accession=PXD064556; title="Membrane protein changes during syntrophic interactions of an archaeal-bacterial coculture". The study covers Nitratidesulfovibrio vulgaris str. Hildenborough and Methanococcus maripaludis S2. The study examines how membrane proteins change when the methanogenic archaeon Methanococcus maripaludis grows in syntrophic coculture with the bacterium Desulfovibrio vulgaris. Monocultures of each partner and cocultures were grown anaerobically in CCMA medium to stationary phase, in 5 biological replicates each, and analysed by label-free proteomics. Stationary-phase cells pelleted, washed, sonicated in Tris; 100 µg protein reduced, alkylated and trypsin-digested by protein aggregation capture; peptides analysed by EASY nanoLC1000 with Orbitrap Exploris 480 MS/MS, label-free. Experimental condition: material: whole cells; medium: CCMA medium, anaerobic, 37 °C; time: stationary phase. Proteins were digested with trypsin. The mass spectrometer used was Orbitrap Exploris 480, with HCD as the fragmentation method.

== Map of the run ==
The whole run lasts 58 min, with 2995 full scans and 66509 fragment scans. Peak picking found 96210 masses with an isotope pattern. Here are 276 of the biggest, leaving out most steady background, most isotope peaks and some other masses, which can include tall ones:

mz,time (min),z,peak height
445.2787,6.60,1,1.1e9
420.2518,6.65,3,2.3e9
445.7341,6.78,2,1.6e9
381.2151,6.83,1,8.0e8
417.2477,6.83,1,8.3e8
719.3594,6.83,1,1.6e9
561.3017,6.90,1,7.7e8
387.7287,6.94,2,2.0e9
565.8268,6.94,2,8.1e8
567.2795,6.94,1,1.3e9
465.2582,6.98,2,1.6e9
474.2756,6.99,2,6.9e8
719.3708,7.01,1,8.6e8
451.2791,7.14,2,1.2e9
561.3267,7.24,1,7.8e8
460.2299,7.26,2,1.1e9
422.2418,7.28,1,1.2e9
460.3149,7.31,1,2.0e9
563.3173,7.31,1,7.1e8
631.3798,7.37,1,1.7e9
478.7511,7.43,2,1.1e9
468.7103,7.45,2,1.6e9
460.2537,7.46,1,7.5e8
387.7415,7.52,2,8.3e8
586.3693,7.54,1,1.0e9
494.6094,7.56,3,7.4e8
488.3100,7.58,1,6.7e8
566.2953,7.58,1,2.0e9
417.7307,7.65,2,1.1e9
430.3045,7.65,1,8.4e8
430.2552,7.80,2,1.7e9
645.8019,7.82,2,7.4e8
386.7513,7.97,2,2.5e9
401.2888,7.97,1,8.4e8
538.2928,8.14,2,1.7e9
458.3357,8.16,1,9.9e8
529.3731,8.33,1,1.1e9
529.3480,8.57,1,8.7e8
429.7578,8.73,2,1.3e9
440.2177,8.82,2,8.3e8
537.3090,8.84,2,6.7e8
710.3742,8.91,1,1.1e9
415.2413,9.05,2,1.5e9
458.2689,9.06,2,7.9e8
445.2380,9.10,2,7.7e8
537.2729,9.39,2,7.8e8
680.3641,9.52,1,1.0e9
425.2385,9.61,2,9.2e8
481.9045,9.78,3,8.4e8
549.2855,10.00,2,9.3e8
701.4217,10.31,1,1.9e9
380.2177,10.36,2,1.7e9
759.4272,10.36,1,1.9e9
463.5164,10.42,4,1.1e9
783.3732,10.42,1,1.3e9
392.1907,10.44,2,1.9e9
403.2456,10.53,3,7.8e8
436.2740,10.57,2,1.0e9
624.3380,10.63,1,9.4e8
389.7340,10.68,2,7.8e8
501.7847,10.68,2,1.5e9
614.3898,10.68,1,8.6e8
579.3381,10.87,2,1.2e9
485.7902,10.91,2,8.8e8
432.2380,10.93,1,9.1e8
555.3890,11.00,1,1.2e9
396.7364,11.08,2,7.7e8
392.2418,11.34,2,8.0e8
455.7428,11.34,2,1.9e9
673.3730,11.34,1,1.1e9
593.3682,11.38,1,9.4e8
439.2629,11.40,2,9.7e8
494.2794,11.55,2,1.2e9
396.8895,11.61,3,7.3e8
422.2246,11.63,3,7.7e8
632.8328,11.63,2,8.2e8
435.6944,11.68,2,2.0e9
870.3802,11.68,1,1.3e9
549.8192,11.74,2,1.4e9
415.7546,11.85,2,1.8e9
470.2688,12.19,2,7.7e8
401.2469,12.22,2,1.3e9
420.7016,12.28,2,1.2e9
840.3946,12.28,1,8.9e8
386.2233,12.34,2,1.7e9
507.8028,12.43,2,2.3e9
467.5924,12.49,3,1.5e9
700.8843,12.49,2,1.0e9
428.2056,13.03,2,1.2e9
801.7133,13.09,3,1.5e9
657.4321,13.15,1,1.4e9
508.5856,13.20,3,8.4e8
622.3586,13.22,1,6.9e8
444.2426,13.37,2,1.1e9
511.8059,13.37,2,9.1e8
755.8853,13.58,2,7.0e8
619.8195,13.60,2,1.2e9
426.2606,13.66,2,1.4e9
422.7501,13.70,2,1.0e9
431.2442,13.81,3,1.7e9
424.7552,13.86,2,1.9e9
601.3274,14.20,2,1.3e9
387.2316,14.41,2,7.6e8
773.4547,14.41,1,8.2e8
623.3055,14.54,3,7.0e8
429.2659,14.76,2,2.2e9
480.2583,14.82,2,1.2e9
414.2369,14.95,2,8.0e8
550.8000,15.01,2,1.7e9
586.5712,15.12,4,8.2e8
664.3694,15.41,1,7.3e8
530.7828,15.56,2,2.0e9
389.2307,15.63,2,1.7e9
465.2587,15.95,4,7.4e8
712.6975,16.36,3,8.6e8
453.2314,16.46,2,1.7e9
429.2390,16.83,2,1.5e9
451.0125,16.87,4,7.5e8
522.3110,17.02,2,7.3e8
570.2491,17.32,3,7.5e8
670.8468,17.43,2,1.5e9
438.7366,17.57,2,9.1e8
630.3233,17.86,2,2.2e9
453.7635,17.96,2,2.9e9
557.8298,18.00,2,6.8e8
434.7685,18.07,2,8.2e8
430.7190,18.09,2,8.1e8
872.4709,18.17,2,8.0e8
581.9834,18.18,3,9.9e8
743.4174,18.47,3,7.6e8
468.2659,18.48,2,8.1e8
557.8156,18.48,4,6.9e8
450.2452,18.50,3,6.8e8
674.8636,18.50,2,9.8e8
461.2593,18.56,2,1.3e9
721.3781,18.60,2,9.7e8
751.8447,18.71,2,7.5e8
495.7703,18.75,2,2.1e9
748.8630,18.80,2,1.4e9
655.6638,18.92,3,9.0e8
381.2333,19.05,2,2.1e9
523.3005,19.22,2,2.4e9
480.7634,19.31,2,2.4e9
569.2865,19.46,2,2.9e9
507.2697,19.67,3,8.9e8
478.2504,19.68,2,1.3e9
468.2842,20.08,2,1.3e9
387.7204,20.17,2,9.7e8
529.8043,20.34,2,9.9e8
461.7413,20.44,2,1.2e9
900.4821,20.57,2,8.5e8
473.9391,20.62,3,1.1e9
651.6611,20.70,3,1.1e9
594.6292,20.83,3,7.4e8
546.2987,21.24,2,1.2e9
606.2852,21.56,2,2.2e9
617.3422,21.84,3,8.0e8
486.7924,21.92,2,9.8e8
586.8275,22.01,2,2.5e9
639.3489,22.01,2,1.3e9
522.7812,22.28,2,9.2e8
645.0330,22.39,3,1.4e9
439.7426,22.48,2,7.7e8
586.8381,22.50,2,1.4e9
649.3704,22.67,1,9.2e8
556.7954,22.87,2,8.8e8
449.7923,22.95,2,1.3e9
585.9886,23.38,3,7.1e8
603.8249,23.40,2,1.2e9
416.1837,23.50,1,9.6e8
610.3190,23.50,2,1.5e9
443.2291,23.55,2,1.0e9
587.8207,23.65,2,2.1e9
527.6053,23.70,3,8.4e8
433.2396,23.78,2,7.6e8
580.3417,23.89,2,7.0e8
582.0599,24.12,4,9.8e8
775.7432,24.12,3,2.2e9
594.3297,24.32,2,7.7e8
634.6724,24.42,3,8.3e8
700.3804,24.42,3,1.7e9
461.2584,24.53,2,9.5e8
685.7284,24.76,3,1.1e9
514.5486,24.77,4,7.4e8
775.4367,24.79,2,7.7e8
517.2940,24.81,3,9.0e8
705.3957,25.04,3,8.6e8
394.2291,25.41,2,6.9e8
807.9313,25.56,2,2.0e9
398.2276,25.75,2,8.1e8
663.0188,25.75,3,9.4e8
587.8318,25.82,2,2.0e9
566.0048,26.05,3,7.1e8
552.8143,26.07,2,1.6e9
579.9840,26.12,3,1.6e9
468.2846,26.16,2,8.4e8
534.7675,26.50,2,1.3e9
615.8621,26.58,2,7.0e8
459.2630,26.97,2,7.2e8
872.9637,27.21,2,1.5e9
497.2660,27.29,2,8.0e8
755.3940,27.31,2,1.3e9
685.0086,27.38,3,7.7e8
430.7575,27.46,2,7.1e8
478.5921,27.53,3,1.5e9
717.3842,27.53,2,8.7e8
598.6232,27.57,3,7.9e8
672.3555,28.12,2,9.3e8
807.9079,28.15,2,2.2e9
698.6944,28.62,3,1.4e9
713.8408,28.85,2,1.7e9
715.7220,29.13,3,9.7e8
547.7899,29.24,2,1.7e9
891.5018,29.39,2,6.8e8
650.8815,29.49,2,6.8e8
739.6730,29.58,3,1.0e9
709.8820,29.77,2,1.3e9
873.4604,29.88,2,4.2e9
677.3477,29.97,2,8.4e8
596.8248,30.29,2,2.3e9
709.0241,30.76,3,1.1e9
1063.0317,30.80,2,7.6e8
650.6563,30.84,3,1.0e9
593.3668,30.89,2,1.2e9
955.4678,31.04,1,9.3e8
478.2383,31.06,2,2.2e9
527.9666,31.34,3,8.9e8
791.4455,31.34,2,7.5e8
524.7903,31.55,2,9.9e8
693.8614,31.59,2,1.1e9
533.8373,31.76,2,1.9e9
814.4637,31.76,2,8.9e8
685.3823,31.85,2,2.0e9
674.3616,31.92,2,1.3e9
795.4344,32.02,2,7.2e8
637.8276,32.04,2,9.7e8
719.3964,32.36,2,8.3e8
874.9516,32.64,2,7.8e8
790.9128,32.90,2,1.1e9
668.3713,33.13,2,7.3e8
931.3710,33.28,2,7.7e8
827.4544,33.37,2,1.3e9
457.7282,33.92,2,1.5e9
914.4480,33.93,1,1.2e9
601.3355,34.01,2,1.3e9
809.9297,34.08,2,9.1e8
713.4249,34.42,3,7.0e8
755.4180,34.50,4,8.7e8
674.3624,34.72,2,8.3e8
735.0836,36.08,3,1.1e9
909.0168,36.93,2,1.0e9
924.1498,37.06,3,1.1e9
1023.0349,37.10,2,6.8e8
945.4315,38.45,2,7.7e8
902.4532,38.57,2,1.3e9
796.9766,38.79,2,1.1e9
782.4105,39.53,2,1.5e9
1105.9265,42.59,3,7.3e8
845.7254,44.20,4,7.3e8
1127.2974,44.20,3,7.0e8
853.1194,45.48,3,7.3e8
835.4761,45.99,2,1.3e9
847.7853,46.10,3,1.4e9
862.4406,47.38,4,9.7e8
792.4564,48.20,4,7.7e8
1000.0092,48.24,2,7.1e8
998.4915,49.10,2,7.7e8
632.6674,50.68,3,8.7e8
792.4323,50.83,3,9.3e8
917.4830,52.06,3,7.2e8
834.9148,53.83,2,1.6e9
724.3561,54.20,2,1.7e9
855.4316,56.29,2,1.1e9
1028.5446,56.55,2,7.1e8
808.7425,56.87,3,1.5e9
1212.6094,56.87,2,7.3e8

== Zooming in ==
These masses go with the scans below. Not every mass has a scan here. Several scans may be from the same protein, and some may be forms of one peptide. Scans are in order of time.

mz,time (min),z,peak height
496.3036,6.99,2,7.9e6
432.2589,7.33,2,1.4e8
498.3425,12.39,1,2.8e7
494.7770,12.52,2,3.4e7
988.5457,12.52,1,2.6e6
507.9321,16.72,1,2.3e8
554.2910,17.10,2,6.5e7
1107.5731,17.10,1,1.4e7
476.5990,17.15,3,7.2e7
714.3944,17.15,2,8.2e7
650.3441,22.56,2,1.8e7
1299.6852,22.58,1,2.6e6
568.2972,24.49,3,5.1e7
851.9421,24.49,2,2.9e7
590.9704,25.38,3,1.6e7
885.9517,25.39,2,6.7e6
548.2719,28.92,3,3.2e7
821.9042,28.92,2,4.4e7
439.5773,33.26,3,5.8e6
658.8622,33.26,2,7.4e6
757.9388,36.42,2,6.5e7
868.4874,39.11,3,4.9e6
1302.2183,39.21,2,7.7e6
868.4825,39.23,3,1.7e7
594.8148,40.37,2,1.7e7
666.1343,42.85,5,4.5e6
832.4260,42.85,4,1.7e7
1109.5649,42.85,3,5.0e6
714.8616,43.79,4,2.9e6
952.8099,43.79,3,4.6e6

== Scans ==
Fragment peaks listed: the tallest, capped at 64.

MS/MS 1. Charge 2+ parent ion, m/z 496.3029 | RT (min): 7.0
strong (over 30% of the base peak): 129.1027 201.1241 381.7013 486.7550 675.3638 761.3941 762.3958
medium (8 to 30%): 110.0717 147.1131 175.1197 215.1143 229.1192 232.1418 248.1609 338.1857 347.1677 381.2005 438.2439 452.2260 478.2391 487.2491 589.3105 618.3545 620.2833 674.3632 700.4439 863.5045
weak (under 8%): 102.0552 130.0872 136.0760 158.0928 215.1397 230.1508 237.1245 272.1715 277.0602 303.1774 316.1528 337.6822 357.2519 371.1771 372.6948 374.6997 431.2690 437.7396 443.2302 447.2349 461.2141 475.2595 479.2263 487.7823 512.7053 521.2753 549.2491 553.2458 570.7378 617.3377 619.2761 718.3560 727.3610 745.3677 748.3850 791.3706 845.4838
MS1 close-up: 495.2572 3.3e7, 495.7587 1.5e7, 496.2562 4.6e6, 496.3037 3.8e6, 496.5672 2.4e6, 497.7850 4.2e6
Labelled peaks:
y1: 147.1131
y3: 357.2519
y7: 700.4439
y8: 863.5045
b8: 845.4838
y1-H2O: 129.1027
y1-NH3: 130.0872
b6-H2O: 617.3377
precursor-NH3^2: 487.7823
imm(Y): 136.0760
Best candidate: KYGGTKPLK (highly likely)
Protein: Adenosylhomocysteinase (ahcY, Q72EH1, Nitratidesulfovibrio vulgaris)

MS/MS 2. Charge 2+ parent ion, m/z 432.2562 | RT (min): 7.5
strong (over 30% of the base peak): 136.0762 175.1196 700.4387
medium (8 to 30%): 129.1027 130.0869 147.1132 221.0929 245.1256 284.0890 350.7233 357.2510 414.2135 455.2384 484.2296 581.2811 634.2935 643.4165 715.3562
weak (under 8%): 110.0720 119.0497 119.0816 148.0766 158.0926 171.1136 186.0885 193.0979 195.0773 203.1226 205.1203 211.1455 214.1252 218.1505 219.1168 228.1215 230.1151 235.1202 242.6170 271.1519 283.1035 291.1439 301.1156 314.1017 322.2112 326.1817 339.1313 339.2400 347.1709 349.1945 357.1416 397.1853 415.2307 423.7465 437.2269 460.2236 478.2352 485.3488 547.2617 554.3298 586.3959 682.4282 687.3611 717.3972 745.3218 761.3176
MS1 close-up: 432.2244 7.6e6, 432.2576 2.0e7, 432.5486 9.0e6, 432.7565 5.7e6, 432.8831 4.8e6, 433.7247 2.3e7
Compared with scan 1, the neutral mass is about 128.09 Da lighter. Recurring here: that scan's y1, y3 and y7. Shifted by that mass: scan 1's b8 to 717.3972 (b7 here).
Labelled peaks:
y1: 147.1132
y3: 357.2510
y4: 485.3488
y5: 586.3959
y6: 643.4165
y6^2: 322.2112
y7: 700.4387
y7^2: 350.7233
b2: 221.0929
b7: 717.3972
y1-H2O: 129.1027
y1-NH3: 130.0869
y3-H2O: 339.2400
y7-H2O: 682.4282
b5-H2O^2: 245.1256
a2: 193.0979
internal PL: 211.1455
imm(Y): 136.0762
Best candidate: YGGTKPLK (almost certain)
Protein: Adenosylhomocysteinase (ahcY, Q72EH1, Nitratidesulfovibrio vulgaris)
Apparently also in the isolation window: RNPSPYPHGDR [z=3] - y1 175.1196, b2 271.1519, y3 347.1709, b4 455.2384, y4 484.2296, y5 581.2811, b6 715.3562

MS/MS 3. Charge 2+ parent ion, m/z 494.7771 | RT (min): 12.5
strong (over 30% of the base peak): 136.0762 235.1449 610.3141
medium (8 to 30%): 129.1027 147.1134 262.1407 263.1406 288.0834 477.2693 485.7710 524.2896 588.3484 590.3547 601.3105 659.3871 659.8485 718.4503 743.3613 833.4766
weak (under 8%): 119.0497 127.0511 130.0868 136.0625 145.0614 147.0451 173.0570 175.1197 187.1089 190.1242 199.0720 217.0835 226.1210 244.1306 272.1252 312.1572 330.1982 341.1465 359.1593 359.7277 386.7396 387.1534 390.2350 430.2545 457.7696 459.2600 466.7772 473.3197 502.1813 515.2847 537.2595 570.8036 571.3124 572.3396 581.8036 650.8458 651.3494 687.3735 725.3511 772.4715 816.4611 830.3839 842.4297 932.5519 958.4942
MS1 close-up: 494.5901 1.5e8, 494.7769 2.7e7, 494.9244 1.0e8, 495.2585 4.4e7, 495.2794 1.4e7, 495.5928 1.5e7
Labelled peaks:
y1: 175.1197
y4: 473.3197
y5: 588.3484
y6: 659.3871
y6^2: 330.1982
y7: 772.4715
y7^2: 386.7396
y8^2: 430.2545
b2: 217.0835
b2-H2O: 199.0720
b3-H2O: 312.1572
precursor-H2O^2: 485.7710
Best candidate: ESLADGIKR (highly likely)
Protein: Adenosylhomocysteinase (ahcY, Q72EH1, Nitratidesulfovibrio vulgaris)
Apparently also in the isolation window: YVGDDVDKISKDK [z=3] - y1 147.1134, y2 262.1407, b2 263.1406, y3 390.2350, y4 477.2693, y5 590.3547, y6 718.4503, y7 833.4766, y8 932.5519

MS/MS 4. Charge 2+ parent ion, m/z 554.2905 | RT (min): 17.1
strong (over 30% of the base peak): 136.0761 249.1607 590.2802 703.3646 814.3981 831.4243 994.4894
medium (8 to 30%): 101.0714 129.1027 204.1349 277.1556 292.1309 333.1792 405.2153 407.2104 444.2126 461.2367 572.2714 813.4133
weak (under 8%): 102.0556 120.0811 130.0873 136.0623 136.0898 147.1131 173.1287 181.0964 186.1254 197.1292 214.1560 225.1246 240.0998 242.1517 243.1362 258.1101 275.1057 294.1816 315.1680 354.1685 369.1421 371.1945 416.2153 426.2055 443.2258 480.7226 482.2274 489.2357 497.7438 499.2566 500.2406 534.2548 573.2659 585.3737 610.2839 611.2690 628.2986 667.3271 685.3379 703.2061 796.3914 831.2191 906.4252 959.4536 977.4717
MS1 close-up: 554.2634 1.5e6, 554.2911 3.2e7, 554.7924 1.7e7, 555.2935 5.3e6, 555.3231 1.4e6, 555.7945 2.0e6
Labelled peaks:
y1: 147.1131
y2: 204.1349
y3: 333.1792
y4: 461.2367
y5: 590.2802
y6: 703.3646
y7: 831.4243
y7^2: 416.2153
y8: 994.4894
y8^2: 497.7438
b2: 277.1556
b3: 405.2153
y1-H2O: 129.1027
y1-NH3: 130.0873
y2-H2O: 186.1254
y3-H2O: 315.1680
y4-H2O: 443.2258
y4-NH3: 444.2126
y5-H2O: 572.2714
y7-H2O: 813.4133
y7-NH3: 814.3981
y7-H2O^2: 407.2104
y8-NH3^2: 489.2357
a2: 249.1607
internal QL-CO: 214.1560
internal LE-H2O: 225.1246
internal EQ-H2O: 240.0998
internal QL: 242.1517
internal LE: 243.1362
internal EQ: 258.1101
internal YQ: 292.1309
internal QLE: 371.1945
internal QLEQ: 499.2566
internal LEQE: 500.2406
internal YQLE: 534.2548
imm(Q): 101.0714
imm(E): 102.0556
imm(Y): 136.0761
Best candidate: LYQLEQEGK (almost certain)
Protein: Adenosylhomocysteinase (ahcY, Q72EH1, Nitratidesulfovibrio vulgaris)

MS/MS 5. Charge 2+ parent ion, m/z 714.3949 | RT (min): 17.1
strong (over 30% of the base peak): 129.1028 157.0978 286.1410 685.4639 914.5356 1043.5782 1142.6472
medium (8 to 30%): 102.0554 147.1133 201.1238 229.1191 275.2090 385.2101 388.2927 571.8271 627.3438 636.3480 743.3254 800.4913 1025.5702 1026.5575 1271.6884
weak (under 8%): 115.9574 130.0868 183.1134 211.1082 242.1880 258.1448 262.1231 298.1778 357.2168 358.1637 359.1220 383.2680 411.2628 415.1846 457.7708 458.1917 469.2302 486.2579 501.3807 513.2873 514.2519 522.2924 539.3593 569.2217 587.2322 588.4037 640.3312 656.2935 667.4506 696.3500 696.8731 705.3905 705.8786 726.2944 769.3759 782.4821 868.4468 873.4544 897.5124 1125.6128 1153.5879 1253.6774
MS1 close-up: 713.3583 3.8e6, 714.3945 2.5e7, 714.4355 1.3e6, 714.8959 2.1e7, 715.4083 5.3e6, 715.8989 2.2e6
Labelled peaks:
y1: 147.1133
y2: 275.2090
y3: 388.2927
y4: 501.3807
y6: 685.4639
y7: 800.4913
y8: 914.5356
y8^2: 457.7708
y9: 1043.5782
y9^2: 522.2924
y10: 1142.6472
y10^2: 571.8271
y11: 1271.6884
y11^2: 636.3480
b2: 157.0978
b3: 286.1410
b4: 385.2101
b5: 514.2519
b7: 743.3254
b11: 1153.5879
y1-NH3: 130.0868
y6-H2O: 667.4506
y7-H2O: 782.4821
y8-NH3: 897.5124
y9-H2O: 1025.5702
y9-NH3: 1026.5575
y9-H2O^2: 513.2873
y10-NH3: 1125.6128
y11-H2O: 1253.6774
y11-H2O^2: 627.3438
b7-NH3: 726.2944
a2: 129.1028
a3: 258.1448
a4: 357.2168
a5: 486.2579
precursor-H2O^2: 705.3905
precursor-NH3^2: 705.8786
internal SL-H2O: 183.1134
internal SL: 201.1238
internal VE-H2O: 211.1082
internal VE: 229.1191
internal LK: 242.1880
internal PSL: 298.1778
internal EVE: 358.1637
internal END: 359.1220
internal PSLL: 411.2628
internal VEND: 458.1917
internal PSLLK: 539.3593
imm(E): 102.0554
Best candidate: GVEVENDPSLLKK (almost certain)
Protein: Adenosylhomocysteinase (ahcY, Q72EH1, Nitratidesulfovibrio vulgaris)

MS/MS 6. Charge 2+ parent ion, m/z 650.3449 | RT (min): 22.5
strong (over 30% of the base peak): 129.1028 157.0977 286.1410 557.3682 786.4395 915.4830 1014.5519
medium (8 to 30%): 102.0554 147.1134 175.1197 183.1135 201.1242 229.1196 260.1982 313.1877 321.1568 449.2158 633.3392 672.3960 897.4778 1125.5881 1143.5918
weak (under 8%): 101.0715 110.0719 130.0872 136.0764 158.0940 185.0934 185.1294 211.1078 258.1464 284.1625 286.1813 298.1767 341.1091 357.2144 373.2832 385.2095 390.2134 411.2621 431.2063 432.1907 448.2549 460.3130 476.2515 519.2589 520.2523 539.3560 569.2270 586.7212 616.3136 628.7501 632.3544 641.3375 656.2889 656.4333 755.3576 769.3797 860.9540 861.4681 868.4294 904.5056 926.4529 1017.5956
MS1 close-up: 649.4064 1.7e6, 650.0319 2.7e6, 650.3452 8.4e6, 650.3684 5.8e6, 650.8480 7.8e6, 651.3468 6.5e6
Compared with scan 5, this peptide measures about 128.10 Da lighter. Recurring here: scan 5's b2, b3, b4 and y1. Shifted by that mass: that scan's y3 to 260.1982 (y2 here), y4 to 373.2832 (y3 here), y6 to 557.3682 (y5 here), y7 to 672.3960 (y6 here), y8 to 786.4395 (y7 here).
Labelled peaks:
y1: 147.1134
y2: 260.1982
y3: 373.2832
y4: 460.3130
y5: 557.3682
y6: 672.3960
y7: 786.4395
y8: 915.4830
y9: 1014.5519
y10: 1143.5918
b2: 157.0977
b3: 286.1410
b4: 385.2095
y1-NH3: 130.0872
y5-H2O: 539.3560
y8-H2O: 897.4778
y10-H2O: 1125.5881
a2: 129.1028
a3: 258.1464
a4: 357.2144
precursor-H2O^2: 641.3375
internal SL-H2O: 183.1135
internal PS: 185.0934
internal SL: 201.1242
internal VE-H2O: 211.1078
internal VE: 229.1196
internal PSL: 298.1767
internal PSLL: 411.2621
imm(E): 102.0554
Best candidate: GVEVENDPSLLK (almost certain)
Protein: Adenosylhomocysteinase (ahcY, Q72EH1, Nitratidesulfovibrio vulgaris)

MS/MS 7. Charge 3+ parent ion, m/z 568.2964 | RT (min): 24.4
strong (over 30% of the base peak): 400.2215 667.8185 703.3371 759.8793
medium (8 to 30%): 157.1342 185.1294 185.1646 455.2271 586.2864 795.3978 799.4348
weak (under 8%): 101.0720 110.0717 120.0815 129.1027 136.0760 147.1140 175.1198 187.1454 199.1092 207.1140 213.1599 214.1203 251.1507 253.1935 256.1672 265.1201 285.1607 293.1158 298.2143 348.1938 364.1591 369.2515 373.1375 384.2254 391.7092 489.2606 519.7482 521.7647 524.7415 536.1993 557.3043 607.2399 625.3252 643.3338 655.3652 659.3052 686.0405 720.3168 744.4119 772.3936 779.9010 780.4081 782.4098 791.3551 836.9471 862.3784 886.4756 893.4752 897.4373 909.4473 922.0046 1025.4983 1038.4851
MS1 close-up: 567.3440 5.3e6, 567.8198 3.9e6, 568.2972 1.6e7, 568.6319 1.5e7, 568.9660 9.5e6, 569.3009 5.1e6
Labelled peaks:
y1: 175.1198
y3: 489.2606
y6: 799.4348
y6^2: 400.2215
y8^2: 521.7647
y9^2: 586.2864
y10^2: 667.8185
y11^2: 703.3371
y12^2: 759.8793
y13^2: 795.3978
b2: 185.1294
b3: 298.2143
b4: 369.2515
y6-NH3: 782.4098
y6-NH3^2: 391.7092
y7-NH3: 897.4373
y8-NH3: 1025.4983
y10-NH3^2: 659.3052
b7-NH3: 772.3936
a2: 157.1342
internal ALA: 256.1672
internal YE-CO: 265.1201
internal YE: 293.1158
internal LAY: 348.1938
internal EQD: 373.1375
internal YEQD: 536.1993
internal PGRWQ: 625.3252
imm(Q): 101.0720
imm(Y): 136.0760
Best candidate: LALAYEQDPGRWQR (almost certain)
Protein: Adenosylhomocysteinase (ahcY, Q72EH1, Nitratidesulfovibrio vulgaris)

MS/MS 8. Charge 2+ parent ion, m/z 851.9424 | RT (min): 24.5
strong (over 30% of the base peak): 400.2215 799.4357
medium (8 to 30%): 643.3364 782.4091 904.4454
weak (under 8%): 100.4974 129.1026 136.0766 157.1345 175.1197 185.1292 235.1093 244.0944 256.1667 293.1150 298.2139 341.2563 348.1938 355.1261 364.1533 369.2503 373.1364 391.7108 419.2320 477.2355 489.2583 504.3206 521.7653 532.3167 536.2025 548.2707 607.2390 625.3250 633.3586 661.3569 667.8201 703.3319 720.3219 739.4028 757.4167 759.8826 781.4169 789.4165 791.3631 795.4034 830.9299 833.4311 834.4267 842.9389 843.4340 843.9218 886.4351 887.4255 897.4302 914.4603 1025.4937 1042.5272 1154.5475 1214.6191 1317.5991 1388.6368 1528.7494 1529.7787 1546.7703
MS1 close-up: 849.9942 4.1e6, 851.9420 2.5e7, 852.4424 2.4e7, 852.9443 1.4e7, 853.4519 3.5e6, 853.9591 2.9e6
The same neutral mass as scan 7, at another charge and at about the same time. Recurring here: that scan's y1, y3, y6, y8^2, y10^2, y11^2, y12^2 and y13^2.
Labelled peaks:
y1: 175.1197
y3: 489.2583
y6: 799.4357
y7: 914.4603
y8: 1042.5272
y8^2: 521.7653
y10^2: 667.8201
y11^2: 703.3319
y12^2: 759.8826
y13^2: 795.4034
b2: 185.1292
b3: 298.2139
b4: 369.2503
b5: 532.3167
b6: 661.3569
b7: 789.4165
b8: 904.4454
b11: 1214.6191
b13: 1528.7494
y6-NH3: 782.4091
y7-NH3: 897.4302
y8-NH3: 1025.4937
y9-NH3: 1154.5475
y10-NH3: 1317.5991
y11-NH3: 1388.6368
b8-H2O: 886.4351
b8-NH3: 887.4255
a2: 157.1345
a4: 341.2563
a5: 504.3206
a6: 633.3586
precursor-H2O^2: 842.9389
precursor-NH3^2: 843.4340
internal AY: 235.1093
internal QD: 244.0944
internal ALA: 256.1667
internal YE: 293.1150
internal LAY: 348.1938
internal EQD-H2O: 355.1261
internal AYE: 364.1533
internal EQD: 373.1364
internal ALAY: 419.2320
internal LAYE: 477.2355
internal YEQD: 536.2025
internal PGRWQ: 625.3250
imm(Y): 136.0766
Best candidate: LALAYEQDPGRWQR (almost certain)
Protein: Adenosylhomocysteinase (ahcY, Q72EH1, Nitratidesulfovibrio vulgaris)

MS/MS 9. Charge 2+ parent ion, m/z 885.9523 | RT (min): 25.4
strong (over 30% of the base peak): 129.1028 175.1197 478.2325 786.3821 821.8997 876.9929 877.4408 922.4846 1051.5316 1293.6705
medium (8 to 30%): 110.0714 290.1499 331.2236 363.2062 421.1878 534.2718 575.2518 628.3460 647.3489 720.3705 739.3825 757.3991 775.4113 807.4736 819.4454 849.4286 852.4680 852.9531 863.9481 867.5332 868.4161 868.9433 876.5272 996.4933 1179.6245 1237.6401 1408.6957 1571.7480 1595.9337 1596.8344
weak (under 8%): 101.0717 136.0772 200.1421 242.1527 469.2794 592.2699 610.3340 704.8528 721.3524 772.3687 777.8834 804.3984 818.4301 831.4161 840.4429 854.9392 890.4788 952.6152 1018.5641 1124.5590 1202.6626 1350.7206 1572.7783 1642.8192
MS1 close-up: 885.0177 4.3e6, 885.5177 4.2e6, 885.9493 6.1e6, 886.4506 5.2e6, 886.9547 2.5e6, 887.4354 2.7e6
Labelled peaks:
y1: 175.1197
y2: 290.1499
y3: 421.1878
y4: 534.2718
y5: 647.3489
y6: 775.4113
y7: 922.4846
y8: 1051.5316
y9: 1179.6245
y10: 1293.6705
y11: 1408.6957
y11^2: 704.8528
y12: 1571.7480
y12^2: 786.3821
y13: 1642.8192
y13^2: 821.8997
b2: 200.1421
b3: 363.2062
b4: 478.2325
b5: 592.2699
b6: 720.3705
b8: 996.4933
b9: 1124.5590
b10: 1237.6401
b11: 1350.7206
y6-H2O: 757.3991
b5-NH3: 575.2518
b7-H2O: 831.4161
precursor-NH3^2: 877.4408
internal QI: 242.1527
imm(Q): 101.0717
imm(Y): 136.0772
Best candidate: KAYDNKEFQIIMDR (almost certain)
Protein: Adenosylhomocysteinase (ahcY, Q72EH1, Nitratidesulfovibrio vulgaris)

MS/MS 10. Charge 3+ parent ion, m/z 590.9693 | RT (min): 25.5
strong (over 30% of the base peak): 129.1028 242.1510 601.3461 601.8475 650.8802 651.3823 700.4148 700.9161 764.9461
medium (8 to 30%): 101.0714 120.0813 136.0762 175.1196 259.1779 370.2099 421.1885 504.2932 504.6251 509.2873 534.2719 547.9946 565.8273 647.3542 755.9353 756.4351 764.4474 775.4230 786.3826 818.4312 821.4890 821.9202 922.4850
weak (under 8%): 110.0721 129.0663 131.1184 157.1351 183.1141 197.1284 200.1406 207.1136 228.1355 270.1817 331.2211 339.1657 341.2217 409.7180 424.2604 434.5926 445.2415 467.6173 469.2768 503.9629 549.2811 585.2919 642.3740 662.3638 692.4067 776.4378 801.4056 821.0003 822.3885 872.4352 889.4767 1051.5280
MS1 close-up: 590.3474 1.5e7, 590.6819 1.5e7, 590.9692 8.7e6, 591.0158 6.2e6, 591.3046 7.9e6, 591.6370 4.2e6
Same neutral mass as scan 9, at another charge and at about the same time. Shared peaks include scan 9's y1, y3, y4, y5, y6, y7, y8 and y12^2.
Labelled peaks:
y1: 175.1196
y3: 421.1885
y4: 534.2719
y5: 647.3542
y6: 775.4230
y7: 922.4850
y8: 1051.5280
y12^2: 786.3826
b2: 200.1406
b2-NH3: 183.1141
precursor-NH3^3: 585.2919
imm(Q): 101.0714
imm(F): 120.0813
imm(Y): 136.0762
Best candidate: KAYDNKEFQIIMDR (highly likely)
Protein: Adenosylhomocysteinase (ahcY, Q72EH1, Nitratidesulfovibrio vulgaris)
Apparently also in the isolation window: GALQVVAIKAPGFGERR [z=3] - b2 129.0663, b3 242.1510, y2 331.2211, b4 370.2099, b5 469.2768, y7 818.4312

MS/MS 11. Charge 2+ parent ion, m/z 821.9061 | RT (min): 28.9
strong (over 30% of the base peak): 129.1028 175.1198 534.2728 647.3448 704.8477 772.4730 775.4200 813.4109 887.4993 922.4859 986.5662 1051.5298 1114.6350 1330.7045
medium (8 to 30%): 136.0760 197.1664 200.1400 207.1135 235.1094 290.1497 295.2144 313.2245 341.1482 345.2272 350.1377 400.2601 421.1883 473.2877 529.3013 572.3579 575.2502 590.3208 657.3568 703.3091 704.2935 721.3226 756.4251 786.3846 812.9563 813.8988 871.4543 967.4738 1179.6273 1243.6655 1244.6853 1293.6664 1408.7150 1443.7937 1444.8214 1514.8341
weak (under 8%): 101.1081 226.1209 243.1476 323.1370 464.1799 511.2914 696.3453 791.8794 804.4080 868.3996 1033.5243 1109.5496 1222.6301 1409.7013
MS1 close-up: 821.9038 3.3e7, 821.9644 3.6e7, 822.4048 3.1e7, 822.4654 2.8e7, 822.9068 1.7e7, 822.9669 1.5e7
Against scan 10, this peptide measures about 128.09 Da lighter. Shared peaks include scan 10's y1, y3, y4, y6, y7, y8 and y12^2.
Labelled peaks:
y1: 175.1198
y2: 290.1497
y3: 421.1883
y4: 534.2728
y6: 775.4200
y7: 922.4859
y8: 1051.5298
y9: 1179.6273
y9^2: 590.3208
y10: 1293.6664
y10^2: 647.3448
y11: 1408.7150
y11^2: 704.8477
y12^2: 786.3846
b2: 235.1094
b3: 350.1377
b4: 464.1799
b6: 721.3226
b7: 868.3996
b9: 1109.5496
b10: 1222.6301
y8-H2O: 1033.5243
y11-NH3^2: 696.3453
b5-NH3: 575.2502
b6-H2O: 703.3091
b6-NH3: 704.2935
a2: 207.1135
internal NK: 243.1476
imm(K): 101.1081
imm(Y): 136.0760
Best candidate: AYDNKEFQIIMDR (almost certain)
Protein: Adenosylhomocysteinase (ahcY, Q72EH1, Nitratidesulfovibrio vulgaris)
Apparently also in the isolation window: KAISEQVDSIVQAVR [z=2] - b2 200.1400, b3 313.2245, y3 345.2272, b4 400.2601, y4 473.2877, b5 529.3013, y5 572.3579, b6 657.3568, b7 756.4251, y7 772.4730, b8 871.4543, y8 887.4993, y9 986.5662, y10 1114.6350, y11 1243.6655, y12 1330.7045, y13 1443.7937, y14 1514.8341

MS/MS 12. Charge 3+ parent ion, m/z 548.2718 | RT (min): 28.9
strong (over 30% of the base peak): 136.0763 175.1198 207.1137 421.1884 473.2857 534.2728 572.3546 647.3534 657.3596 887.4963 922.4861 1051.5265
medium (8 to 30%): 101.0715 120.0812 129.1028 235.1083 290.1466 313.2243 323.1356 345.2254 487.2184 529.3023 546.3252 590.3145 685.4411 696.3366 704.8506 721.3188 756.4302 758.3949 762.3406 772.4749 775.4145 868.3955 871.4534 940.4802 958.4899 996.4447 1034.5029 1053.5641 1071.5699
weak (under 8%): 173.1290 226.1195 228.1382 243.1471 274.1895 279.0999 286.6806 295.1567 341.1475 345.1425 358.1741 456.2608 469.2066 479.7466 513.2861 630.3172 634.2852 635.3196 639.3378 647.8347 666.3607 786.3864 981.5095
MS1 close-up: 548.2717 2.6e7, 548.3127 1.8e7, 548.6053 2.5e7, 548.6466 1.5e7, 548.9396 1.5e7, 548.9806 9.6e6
Same neutral mass as scan 11, in a different charge state and at about the same time. The peaks in common include that scan's y3, y4, y6, y7, y8, y9^2, y11^2 and y12^2.
Labelled peaks:
y1: 175.1198
y2: 290.1466
y3: 421.1884
y4: 534.2728
y5: 647.3534
y6: 775.4145
y7: 922.4861
y8: 1051.5265
y9^2: 590.3145
y11^2: 704.8506
y12^2: 786.3864
b2: 235.1083
b6: 721.3188
b8: 996.4447
y6-NH3: 758.3949
y8-NH3: 1034.5029
y11-NH3^2: 696.3366
a2: 207.1137
internal NK: 243.1471
internal YD: 279.0999
internal DNK: 358.1741
internal DNKE: 487.2184
imm(Q): 101.0715
imm(F): 120.0812
imm(Y): 136.0763
Best candidate: AYDNKEFQIIMDR (almost certain)
Protein: Adenosylhomocysteinase (ahcY, Q72EH1, Nitratidesulfovibrio vulgaris)
Apparently also in the isolation window: KAISEQVDSIVQAVR [z=3] - y2 274.1895, b3 313.2243, y3 345.2254, y4 473.2857, b5 529.3023, y5 572.3546, b6 657.3596, y6 685.4411, b7 756.4302, y7 772.4749, b8 871.4534, y8 887.4963, b9 958.4899, b10 1071.5699

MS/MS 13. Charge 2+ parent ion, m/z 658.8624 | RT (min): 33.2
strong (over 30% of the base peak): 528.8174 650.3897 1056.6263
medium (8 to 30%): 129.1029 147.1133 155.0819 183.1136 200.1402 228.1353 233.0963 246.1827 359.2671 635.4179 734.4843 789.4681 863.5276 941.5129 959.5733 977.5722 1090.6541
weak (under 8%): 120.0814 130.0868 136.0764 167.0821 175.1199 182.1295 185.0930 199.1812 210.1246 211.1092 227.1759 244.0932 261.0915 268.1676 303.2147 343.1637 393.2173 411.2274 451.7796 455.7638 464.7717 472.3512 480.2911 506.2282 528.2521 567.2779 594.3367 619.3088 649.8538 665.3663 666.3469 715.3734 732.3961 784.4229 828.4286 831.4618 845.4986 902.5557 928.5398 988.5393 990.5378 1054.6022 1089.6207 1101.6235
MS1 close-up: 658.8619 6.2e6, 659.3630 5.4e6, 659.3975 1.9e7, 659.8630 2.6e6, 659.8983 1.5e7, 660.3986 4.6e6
Labelled peaks:
y1: 147.1133
y2: 303.2147
y6: 789.4681
y7: 902.5557
y7^2: 451.7796
y8: 959.5733
y8^2: 480.2911
y9: 1056.6263
y9^2: 528.8174
y10^2: 594.3367
b2: 261.0915
b5: 528.2521
y1-H2O: 129.1029
y1-NH3: 130.0868
a2: 233.0963
precursor-H2O^2: 649.8538
internal PGL: 268.1676
Best candidate: EMPGLMELIRK (almost certain)
Protein: Adenosylhomocysteinase (ahcY, Q72EH1, Nitratidesulfovibrio vulgaris)
Apparently also in the isolation window: QVLNEVYIIVK [z=2] - b2 228.1353, y2 246.1827, y3 359.2671, y4 472.3512, y5 635.4179, y6 734.4843, y7 863.5276, y8 977.5722, y9 1090.6541

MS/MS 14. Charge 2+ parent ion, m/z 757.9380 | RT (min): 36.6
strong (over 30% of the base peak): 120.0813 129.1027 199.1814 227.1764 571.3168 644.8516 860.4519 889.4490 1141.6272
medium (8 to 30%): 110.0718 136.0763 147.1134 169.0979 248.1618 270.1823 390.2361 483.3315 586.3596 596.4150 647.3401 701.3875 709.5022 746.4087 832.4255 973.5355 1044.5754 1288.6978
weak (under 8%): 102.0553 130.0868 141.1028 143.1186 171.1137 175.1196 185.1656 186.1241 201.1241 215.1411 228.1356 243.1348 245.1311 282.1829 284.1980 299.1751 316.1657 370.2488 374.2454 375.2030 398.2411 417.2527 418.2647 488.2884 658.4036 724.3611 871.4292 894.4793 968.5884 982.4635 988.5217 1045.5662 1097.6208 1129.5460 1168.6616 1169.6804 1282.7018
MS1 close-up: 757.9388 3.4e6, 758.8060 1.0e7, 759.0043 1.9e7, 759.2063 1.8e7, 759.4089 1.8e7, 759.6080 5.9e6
Labelled peaks:
y1: 147.1134
y2: 248.1618
y4: 418.2647
y6: 647.3401
y7: 746.4087
y8: 860.4519
y9: 973.5355
y10: 1044.5754
y11: 1141.6272
y11^2: 571.3168
y12: 1288.6978
y12^2: 644.8516
y13^2: 701.3875
b2: 227.1764
b3: 374.2454
y1-H2O: 129.1027
y1-NH3: 130.0868
a2: 199.1814
internal PA-CO: 141.1028
internal AV-CO: 143.1186
internal PA: 169.0979
internal AV: 171.1137
internal VT: 201.1241
internal IN: 228.1356
internal FP: 245.1311
internal PAI: 282.1829
internal AIN: 299.1751
internal FPA: 316.1657
internal AINV: 398.2411
imm(F): 120.0813
Best candidate: LLFPAINVNDAVTK (almost certain)
Protein: Adenosylhomocysteinase (ahcY, Q72EH1, Nitratidesulfovibrio vulgaris)

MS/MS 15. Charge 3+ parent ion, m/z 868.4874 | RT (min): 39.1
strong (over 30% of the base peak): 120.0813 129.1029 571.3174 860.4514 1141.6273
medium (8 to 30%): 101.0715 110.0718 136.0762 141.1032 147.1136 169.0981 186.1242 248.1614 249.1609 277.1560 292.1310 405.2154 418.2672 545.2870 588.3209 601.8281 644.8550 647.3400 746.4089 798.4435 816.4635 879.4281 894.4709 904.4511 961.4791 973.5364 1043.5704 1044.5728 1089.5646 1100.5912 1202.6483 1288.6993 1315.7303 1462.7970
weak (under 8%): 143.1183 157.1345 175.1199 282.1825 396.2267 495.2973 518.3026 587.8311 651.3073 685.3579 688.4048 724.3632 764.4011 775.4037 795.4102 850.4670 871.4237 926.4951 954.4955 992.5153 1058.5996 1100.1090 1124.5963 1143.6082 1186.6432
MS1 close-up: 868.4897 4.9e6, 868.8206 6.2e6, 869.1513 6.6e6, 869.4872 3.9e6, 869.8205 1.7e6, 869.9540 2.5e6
Compared with scan 14, this peptide measures about 1088.58 Da heavier. Shared peaks include scan 14's y7, y8, y9, y10, y11, y11^2, y12 and y12^2. Moved by the same mass: scan 14's b2 to 1315.7303 (b11 here), b3 to 1462.7970 (b12 here).
Labelled peaks:
y1: 147.1136
y2: 248.1614
y4: 418.2672
y7: 746.4089
y8: 860.4514
y9: 973.5364
y10: 1044.5728
y11: 1141.6273
y11^2: 571.3174
y12: 1288.6993
y12^2: 644.8550
y19^2: 1043.5704
y20^2: 1100.1090
b2: 277.1560
b3: 405.2154
b4: 518.3026
b5: 647.3400
b6: 775.4037
b7: 904.4511
b9: 1089.5646
b9^2: 545.2870
b10: 1202.6483
b10^2: 601.8281
b11: 1315.7303
b12: 1462.7970
y1-H2O: 129.1029
y11-NH3: 1124.5963
a2: 249.1609
internal PA-CO: 141.1032
internal PA: 169.0981
internal GK: 186.1242
internal PAI: 282.1825
internal YQ: 292.1310
internal PAIN: 396.2267
internal PAINV: 495.2973
imm(Q): 101.0715
imm(F): 120.0813
imm(Y): 136.0762
Best candidate: LYQLEQEGKLLFPAINVNDAVTK (highly likely)
Protein: Adenosylhomocysteinase (ahcY, Q72EH1, Nitratidesulfovibrio vulgaris)

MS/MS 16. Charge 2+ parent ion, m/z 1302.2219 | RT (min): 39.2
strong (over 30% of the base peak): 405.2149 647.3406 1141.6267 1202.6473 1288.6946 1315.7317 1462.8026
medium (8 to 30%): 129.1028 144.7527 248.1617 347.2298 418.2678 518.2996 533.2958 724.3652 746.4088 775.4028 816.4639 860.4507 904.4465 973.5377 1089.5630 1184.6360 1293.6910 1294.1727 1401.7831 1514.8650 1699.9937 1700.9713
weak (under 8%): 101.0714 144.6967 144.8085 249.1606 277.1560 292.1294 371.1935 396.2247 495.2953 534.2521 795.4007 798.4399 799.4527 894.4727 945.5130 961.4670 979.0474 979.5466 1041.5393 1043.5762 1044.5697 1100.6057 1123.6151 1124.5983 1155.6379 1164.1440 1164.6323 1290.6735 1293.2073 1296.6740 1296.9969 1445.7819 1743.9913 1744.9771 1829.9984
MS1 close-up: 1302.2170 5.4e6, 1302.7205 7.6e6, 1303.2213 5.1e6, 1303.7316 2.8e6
The same neutral mass as scan 15, at another charge and at about the same time. Shared peaks include scan 15's y4, y7, y8, y9, y10, y11, y12 and y19^2.
Labelled peaks:
y2: 248.1617
y3: 347.2298
y4: 418.2678
y5: 533.2958
y7: 746.4088
y8: 860.4507
y9: 973.5377
y10: 1044.5697
y11: 1141.6267
y12: 1288.6946
y13: 1401.7831
y14: 1514.8650
y16: 1699.9937
y19^2: 1043.5762
y21^2: 1164.1440
b2: 277.1560
b3: 405.2149
b4: 518.2996
b5: 647.3406
b6: 775.4028
b7: 904.4465
b8: 961.4670
b9: 1089.5630
b10: 1202.6473
b11: 1315.7317
b12: 1462.8026
b15: 1743.9913
b17^2: 979.0474
y1-H2O: 129.1028
y11-H2O: 1123.6151
y11-NH3: 1124.5983
b10-H2O: 1184.6360
b12-NH3: 1445.7819
a2: 249.1606
precursor-H2O^2: 1293.2073
precursor-NH3^2: 1293.6910
internal YQ: 292.1294
internal QLE: 371.1935
internal PAIN: 396.2247
internal PAINV: 495.2953
imm(Q): 101.0714
b17^2 13C: 979.5466
Best candidate: LYQLEQEGKLLFPAINVNDAVTK (almost certain)
Protein: Adenosylhomocysteinase (ahcY, Q72EH1, Nitratidesulfovibrio vulgaris)

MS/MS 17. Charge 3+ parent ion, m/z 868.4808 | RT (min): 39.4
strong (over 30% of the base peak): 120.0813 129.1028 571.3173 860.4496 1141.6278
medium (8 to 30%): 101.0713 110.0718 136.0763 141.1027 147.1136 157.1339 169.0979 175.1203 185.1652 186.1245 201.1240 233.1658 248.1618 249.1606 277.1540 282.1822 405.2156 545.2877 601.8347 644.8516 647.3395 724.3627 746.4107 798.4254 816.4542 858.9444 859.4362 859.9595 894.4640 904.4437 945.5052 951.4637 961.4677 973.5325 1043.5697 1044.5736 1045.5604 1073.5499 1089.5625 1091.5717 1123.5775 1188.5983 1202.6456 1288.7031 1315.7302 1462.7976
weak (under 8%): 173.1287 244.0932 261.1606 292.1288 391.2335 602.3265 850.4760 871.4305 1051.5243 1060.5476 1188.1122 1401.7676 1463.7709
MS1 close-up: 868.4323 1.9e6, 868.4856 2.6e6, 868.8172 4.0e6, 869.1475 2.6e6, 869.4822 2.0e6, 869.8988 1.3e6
Same neutral mass as scan 16, in a different charge state and at about the same time. The peaks in common include scan 16's y7, y8, y9, y10, y11, y12, y13 and y19^2.
Labelled peaks:
y1: 147.1136
y2: 248.1618
y7: 746.4107
y8: 860.4496
y9: 973.5325
y10: 1044.5736
y11: 1141.6278
y11^2: 571.3173
y12: 1288.7031
y12^2: 644.8516
y13: 1401.7676
y19^2: 1043.5697
b2: 277.1540
b3: 405.2156
b5: 647.3395
b7: 904.4437
b8: 961.4677
b9: 1089.5625
b9^2: 545.2877
b10: 1202.6456
b10^2: 601.8347
b11: 1315.7302
b12: 1462.7976
y1-H2O: 129.1028
y4-NH3^2: 201.1240
a2: 249.1606
internal PA-CO: 141.1027
internal PA: 169.0979
internal GK: 186.1245
internal LF-CO: 233.1658
internal LF: 261.1606
internal PAI: 282.1822
internal YQ: 292.1288
imm(Q): 101.0713
imm(F): 120.0813
imm(Y): 136.0763
Best candidate: LYQLEQEGKLLFPAINVNDAVTK (almost certain)
Protein: Adenosylhomocysteinase (ahcY, Q72EH1, Nitratidesulfovibrio vulgaris)

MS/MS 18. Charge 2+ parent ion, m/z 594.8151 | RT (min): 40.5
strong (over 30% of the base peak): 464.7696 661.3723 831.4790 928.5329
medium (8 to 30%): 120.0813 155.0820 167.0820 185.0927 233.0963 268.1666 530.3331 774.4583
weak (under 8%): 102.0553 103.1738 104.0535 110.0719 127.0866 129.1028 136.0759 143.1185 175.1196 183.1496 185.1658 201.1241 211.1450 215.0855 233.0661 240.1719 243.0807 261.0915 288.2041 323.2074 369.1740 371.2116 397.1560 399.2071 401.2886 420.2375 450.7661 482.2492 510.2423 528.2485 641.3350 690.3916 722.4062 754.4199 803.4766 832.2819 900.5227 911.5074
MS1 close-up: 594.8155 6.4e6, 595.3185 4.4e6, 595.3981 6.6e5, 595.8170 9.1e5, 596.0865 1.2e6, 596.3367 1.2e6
Against scan 13, the neutral mass is about 128.09 Da lighter. Recurring here: scan 13's b2 and b5. Moved by the same mass: scan 13's y2 to 175.1196 (y1 here), y6 to 661.3723 (y5 here), y7 to 774.4583 (y6 here), y8 to 831.4790 (y7 here), y9 to 928.5329 (y8 here).
Labelled peaks:
y1: 175.1196
y2: 288.2041
y3: 401.2886
y4: 530.3331
y5: 661.3723
y6: 774.4583
y7: 831.4790
y8: 928.5329
y8^2: 464.7696
b2: 261.0915
b5: 528.2485
y8-NH3: 911.5074
b2-H2O: 243.0807
b4-H2O: 397.1560
b5-H2O: 510.2423
a1: 102.0553
a2: 233.0963
internal PG-CO: 127.0866
internal PG: 155.0820
internal PGL: 268.1666
internal MPGL: 399.2071
internal PGLMEL: 641.3350
imm(M): 104.0535
Best candidate: EMPGLMELIR (almost certain)
Protein: Adenosylhomocysteinase (ahcY, Q72EH1, Nitratidesulfovibrio vulgaris)

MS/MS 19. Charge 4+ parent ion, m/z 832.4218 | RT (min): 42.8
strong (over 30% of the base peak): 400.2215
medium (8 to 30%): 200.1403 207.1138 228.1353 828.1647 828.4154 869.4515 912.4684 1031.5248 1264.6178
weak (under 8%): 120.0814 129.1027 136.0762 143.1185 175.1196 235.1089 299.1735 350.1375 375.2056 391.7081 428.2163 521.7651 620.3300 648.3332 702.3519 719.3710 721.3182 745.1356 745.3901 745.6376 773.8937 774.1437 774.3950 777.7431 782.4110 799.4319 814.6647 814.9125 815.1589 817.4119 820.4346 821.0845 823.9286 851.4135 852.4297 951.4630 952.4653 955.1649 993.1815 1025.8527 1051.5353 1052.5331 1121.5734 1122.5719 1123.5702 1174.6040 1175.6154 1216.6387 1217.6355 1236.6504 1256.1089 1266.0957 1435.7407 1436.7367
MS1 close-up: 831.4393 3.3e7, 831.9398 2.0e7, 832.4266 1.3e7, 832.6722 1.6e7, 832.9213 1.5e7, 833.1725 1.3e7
Relative to scan 8, this peptide measures about 1623.79 Da heavier. The peaks in common include scan 8's y1, y6 and y8^2.
Labelled peaks:
y1: 175.1196
y6: 799.4319
y6^2: 400.2215
y8^2: 521.7651
y15^3: 620.3300
y17^3: 702.3519
y19^3: 777.7431
y20^3: 820.4346
y22^3: 912.4684
y23^3: 955.1649
y24^3: 993.1815
y24^4: 745.1356
y25^3: 1031.5248
y25^4: 773.8937
y26^4: 814.6647
b2: 235.1089
b3: 350.1375
b6: 721.3182
b18^3: 719.3710
b21^2: 1264.6178
y6-NH3: 782.4110
y6-NH3^2: 391.7081
b21-NH3^2: 1256.1089
a2: 207.1138
precursor-NH3^4: 828.1647
imm(F): 120.0814
imm(Y): 136.0762
y24^4 13C: 745.3901
y24^4 13C2: 745.6376
y25^4 13C: 774.1437
y25^4 13C2: 774.3950
y26^4 13C: 814.9125
y26^4 13C2: 815.1589
precursor-NH3^4 13C: 828.4154
Best candidate: AYDNKEFQIIMDRLALAYEQDPGRWQR (almost certain)
Protein: Adenosylhomocysteinase (ahcY, Q72EH1, Nitratidesulfovibrio vulgaris)

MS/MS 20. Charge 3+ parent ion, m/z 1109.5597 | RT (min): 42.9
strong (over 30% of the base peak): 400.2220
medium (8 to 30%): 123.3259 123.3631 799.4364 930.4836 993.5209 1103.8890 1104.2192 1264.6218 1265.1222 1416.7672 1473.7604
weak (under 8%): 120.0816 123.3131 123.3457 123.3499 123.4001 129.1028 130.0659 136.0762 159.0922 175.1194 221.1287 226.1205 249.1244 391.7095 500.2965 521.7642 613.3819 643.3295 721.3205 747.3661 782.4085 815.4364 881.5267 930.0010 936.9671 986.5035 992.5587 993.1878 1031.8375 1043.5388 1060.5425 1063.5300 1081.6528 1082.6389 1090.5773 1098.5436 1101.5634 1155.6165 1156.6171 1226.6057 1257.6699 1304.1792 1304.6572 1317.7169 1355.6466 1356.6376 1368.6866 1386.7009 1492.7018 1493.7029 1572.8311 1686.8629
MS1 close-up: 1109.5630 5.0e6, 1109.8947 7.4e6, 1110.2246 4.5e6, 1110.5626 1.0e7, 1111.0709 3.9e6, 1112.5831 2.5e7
Same neutral mass as scan 19, in a different charge state and at about the same time. The peaks in common include scan 19's b6, b21^2, y1, y6, y6^2 and y8^2.
Labelled peaks:
y1: 175.1194
y6: 799.4364
y6^2: 400.2220
y8^2: 521.7642
y15^2: 930.0010
b6: 721.3205
b21^2: 1264.6218
y6-NH3: 782.4085
y6-NH3^2: 391.7095
precursor-NH3^3: 1103.8890
imm(F): 120.0816
imm(Y): 136.0762
imm(W): 159.0922
precursor-NH3^3 13C: 1104.2192
b21^2 13C: 1265.1222
Best candidate: AYDNKEFQIIMDRLALAYEQDPGRWQR (about even)
Protein: Adenosylhomocysteinase (ahcY, Q72EH1, Nitratidesulfovibrio vulgaris), if the peptide is right

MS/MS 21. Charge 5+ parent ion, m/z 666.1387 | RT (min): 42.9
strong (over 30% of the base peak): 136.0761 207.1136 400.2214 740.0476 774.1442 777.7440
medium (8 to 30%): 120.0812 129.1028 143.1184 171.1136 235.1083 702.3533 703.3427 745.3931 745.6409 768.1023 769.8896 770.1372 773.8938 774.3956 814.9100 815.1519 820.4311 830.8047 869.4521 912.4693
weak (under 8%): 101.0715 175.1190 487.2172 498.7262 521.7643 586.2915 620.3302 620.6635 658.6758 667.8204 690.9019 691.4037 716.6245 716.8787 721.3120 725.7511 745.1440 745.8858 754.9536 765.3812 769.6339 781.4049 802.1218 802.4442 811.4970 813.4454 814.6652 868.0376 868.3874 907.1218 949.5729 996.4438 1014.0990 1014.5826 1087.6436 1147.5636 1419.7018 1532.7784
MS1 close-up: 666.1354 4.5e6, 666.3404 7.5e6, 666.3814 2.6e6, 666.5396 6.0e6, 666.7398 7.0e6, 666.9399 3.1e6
Same neutral mass as scan 19, at another charge and at about the same time. Recurring here: scan 19's y1, y6^2, y8^2, y15^3, y17^3, y19^3, y20^3 and y22^3.
Labelled peaks:
y1: 175.1190
y6^2: 400.2214
y8^2: 521.7643
y9^2: 586.2915
y10^2: 667.8204
y11^2: 703.3427
y15^3: 620.3302
y16^3: 658.6758
y17^3: 702.3533
y18^3: 740.0476
y19^3: 777.7440
y20^3: 820.4311
y22^3: 912.4693
b2: 235.1083
b6: 721.3120
b7: 868.3874
b8: 996.4438
b8^2: 498.7262
b14^2: 869.4521
b24^2: 1419.7018
a2: 207.1136
internal DNKE: 487.2172
imm(Q): 101.0715
imm(F): 120.0812
imm(Y): 136.0761
y15^3 13C: 620.6635
Best candidate: AYDNKEFQIIMDRLALAYEQDPGRWQR (almost certain)
Protein: Adenosylhomocysteinase (ahcY, Q72EH1, Nitratidesulfovibrio vulgaris)

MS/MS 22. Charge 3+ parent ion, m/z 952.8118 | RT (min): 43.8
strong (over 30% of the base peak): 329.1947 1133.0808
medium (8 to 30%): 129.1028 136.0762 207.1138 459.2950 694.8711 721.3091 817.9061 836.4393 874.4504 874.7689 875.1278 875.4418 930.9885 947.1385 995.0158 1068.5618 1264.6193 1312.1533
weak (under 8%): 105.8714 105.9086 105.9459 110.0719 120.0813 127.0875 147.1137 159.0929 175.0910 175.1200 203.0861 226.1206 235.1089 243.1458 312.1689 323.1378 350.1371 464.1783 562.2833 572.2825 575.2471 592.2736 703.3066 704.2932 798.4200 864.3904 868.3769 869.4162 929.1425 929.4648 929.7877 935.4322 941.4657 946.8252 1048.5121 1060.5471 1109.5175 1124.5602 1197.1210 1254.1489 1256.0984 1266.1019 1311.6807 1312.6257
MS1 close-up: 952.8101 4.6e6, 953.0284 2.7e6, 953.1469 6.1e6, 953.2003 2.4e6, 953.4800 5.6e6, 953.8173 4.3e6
Compared with scan 21, the neutral mass is about 470.24 Da lighter. Recurring here: scan 21's b2, b6, b7 and y1.
Labelled peaks:
y1: 175.1200
y3: 329.1947
y5: 572.2825
y7: 864.3904
y8: 935.4322
y9: 1048.5121
y12^2: 694.8711
y14^2: 817.9061
y15^2: 874.4504
y16^2: 930.9885
y17^2: 995.0158
y18^2: 1068.5618
y19^2: 1133.0808
y20^2: 1197.1210
y21^2: 1254.1489
y21^3: 836.4393
b2: 235.1089
b3: 350.1371
b4: 464.1783
b5: 592.2736
b6: 721.3091
b7: 868.3769
b9: 1109.5175
b21^2: 1264.6193
y3-NH3: 312.1689
y19-NH3^2: 1124.5602
b5-NH3: 575.2471
b6-H2O: 703.3066
b6-NH3: 704.2932
b21-NH3^2: 1256.0984
a2: 207.1138
precursor-NH3^3: 947.1385
internal NK: 243.1458
imm(F): 120.0813
imm(Y): 136.0762
Best candidate: AYDNKEFQIIMDRLALAYEQDPGR (almost certain)
Protein: Adenosylhomocysteinase (ahcY, Q72EH1, Nitratidesulfovibrio vulgaris)

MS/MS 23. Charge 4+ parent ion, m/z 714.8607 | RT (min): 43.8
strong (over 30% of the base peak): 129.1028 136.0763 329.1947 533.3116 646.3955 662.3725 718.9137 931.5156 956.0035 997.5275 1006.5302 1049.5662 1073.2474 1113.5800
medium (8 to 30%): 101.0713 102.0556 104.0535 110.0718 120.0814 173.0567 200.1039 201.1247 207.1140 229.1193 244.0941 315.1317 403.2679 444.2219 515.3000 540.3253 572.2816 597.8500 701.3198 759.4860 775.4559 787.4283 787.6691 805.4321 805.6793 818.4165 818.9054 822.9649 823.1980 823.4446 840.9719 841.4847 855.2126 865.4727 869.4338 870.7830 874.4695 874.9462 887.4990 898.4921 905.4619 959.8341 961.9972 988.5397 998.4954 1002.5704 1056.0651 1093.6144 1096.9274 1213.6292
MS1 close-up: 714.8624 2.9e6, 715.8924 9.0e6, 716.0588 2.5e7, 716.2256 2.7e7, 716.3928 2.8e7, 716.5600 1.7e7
Labelled peaks:
y3: 329.1947
y4: 444.2219
y5: 572.2816
y6: 701.3198
b14^2: 869.4338
a2: 207.1140
imm(Q): 101.0713
imm(E): 102.0556
imm(M): 104.0535
imm(F): 120.0814
imm(Y): 136.0763
Best candidate: AYDNKEFQIIMDRLALAYEQDPGR (about even)
Protein: Adenosylhomocysteinase (ahcY, Q72EH1, Nitratidesulfovibrio vulgaris), if the peptide is right

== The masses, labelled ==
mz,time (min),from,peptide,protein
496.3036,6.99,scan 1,KYGGTKPLK,ahcY
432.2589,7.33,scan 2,YGGTKPLK,ahcY
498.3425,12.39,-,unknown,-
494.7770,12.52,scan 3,ESLADGIKR,ahcY
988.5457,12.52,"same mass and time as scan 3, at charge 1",ESLADGIKR,ahcY
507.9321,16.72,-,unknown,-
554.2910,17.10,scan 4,LYQLEQEGK,ahcY
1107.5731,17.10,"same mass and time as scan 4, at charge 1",LYQLEQEGK,ahcY
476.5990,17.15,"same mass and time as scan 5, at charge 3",GVEVENDPSLLKK,ahcY
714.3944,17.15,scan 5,GVEVENDPSLLKK,ahcY
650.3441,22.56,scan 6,GVEVENDPSLLK,ahcY
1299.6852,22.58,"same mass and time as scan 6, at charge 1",GVEVENDPSLLK,ahcY
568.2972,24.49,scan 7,LALAYEQDPGRWQR,ahcY
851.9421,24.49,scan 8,LALAYEQDPGRWQR,ahcY
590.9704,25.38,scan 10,KAYDNKEFQIIMDR,ahcY
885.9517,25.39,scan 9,KAYDNKEFQIIMDR,ahcY
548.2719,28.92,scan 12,AYDNKEFQIIMDR,ahcY
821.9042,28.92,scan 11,AYDNKEFQIIMDR,ahcY
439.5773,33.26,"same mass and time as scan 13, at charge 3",EMPGLMELIRK,ahcY
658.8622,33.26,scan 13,EMPGLMELIRK,ahcY
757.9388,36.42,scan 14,LLFPAINVNDAVTK,ahcY
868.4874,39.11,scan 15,LYQLEQEGKLLFPAINVNDAVTK,ahcY
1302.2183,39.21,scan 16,LYQLEQEGKLLFPAINVNDAVTK,ahcY
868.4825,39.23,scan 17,LYQLEQEGKLLFPAINVNDAVTK,ahcY
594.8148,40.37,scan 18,EMPGLMELIR,ahcY
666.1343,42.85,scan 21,AYDNKEFQIIMDRLALAYEQDPGRWQR,ahcY
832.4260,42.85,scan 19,AYDNKEFQIIMDRLALAYEQDPGRWQR,ahcY
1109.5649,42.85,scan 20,AYDNKEFQIIMDRLALAYEQDPGRWQR (uncertain),"ahcY, if the peptide is right"
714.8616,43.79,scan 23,AYDNKEFQIIMDRLALAYEQDPGR (uncertain),"ahcY, if the peptide is right"
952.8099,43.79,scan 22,AYDNKEFQIIMDRLALAYEQDPGR,ahcY

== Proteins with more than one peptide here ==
- Scans 1, 2, 3, 4, 5, 6, 7, 8, 9, 10, 11, 12, 13, 14, 15, 16, 17, 18, 19, 21 and 22: 15 peptides of Adenosylhomocysteinase (ahcY, Q72EH1, Nitratidesulfovibrio vulgaris). These scans cover residues 37-55, 153-192, 211-233 and 244-252 of its 479 residues. Scans 20 and 23 may belong here too.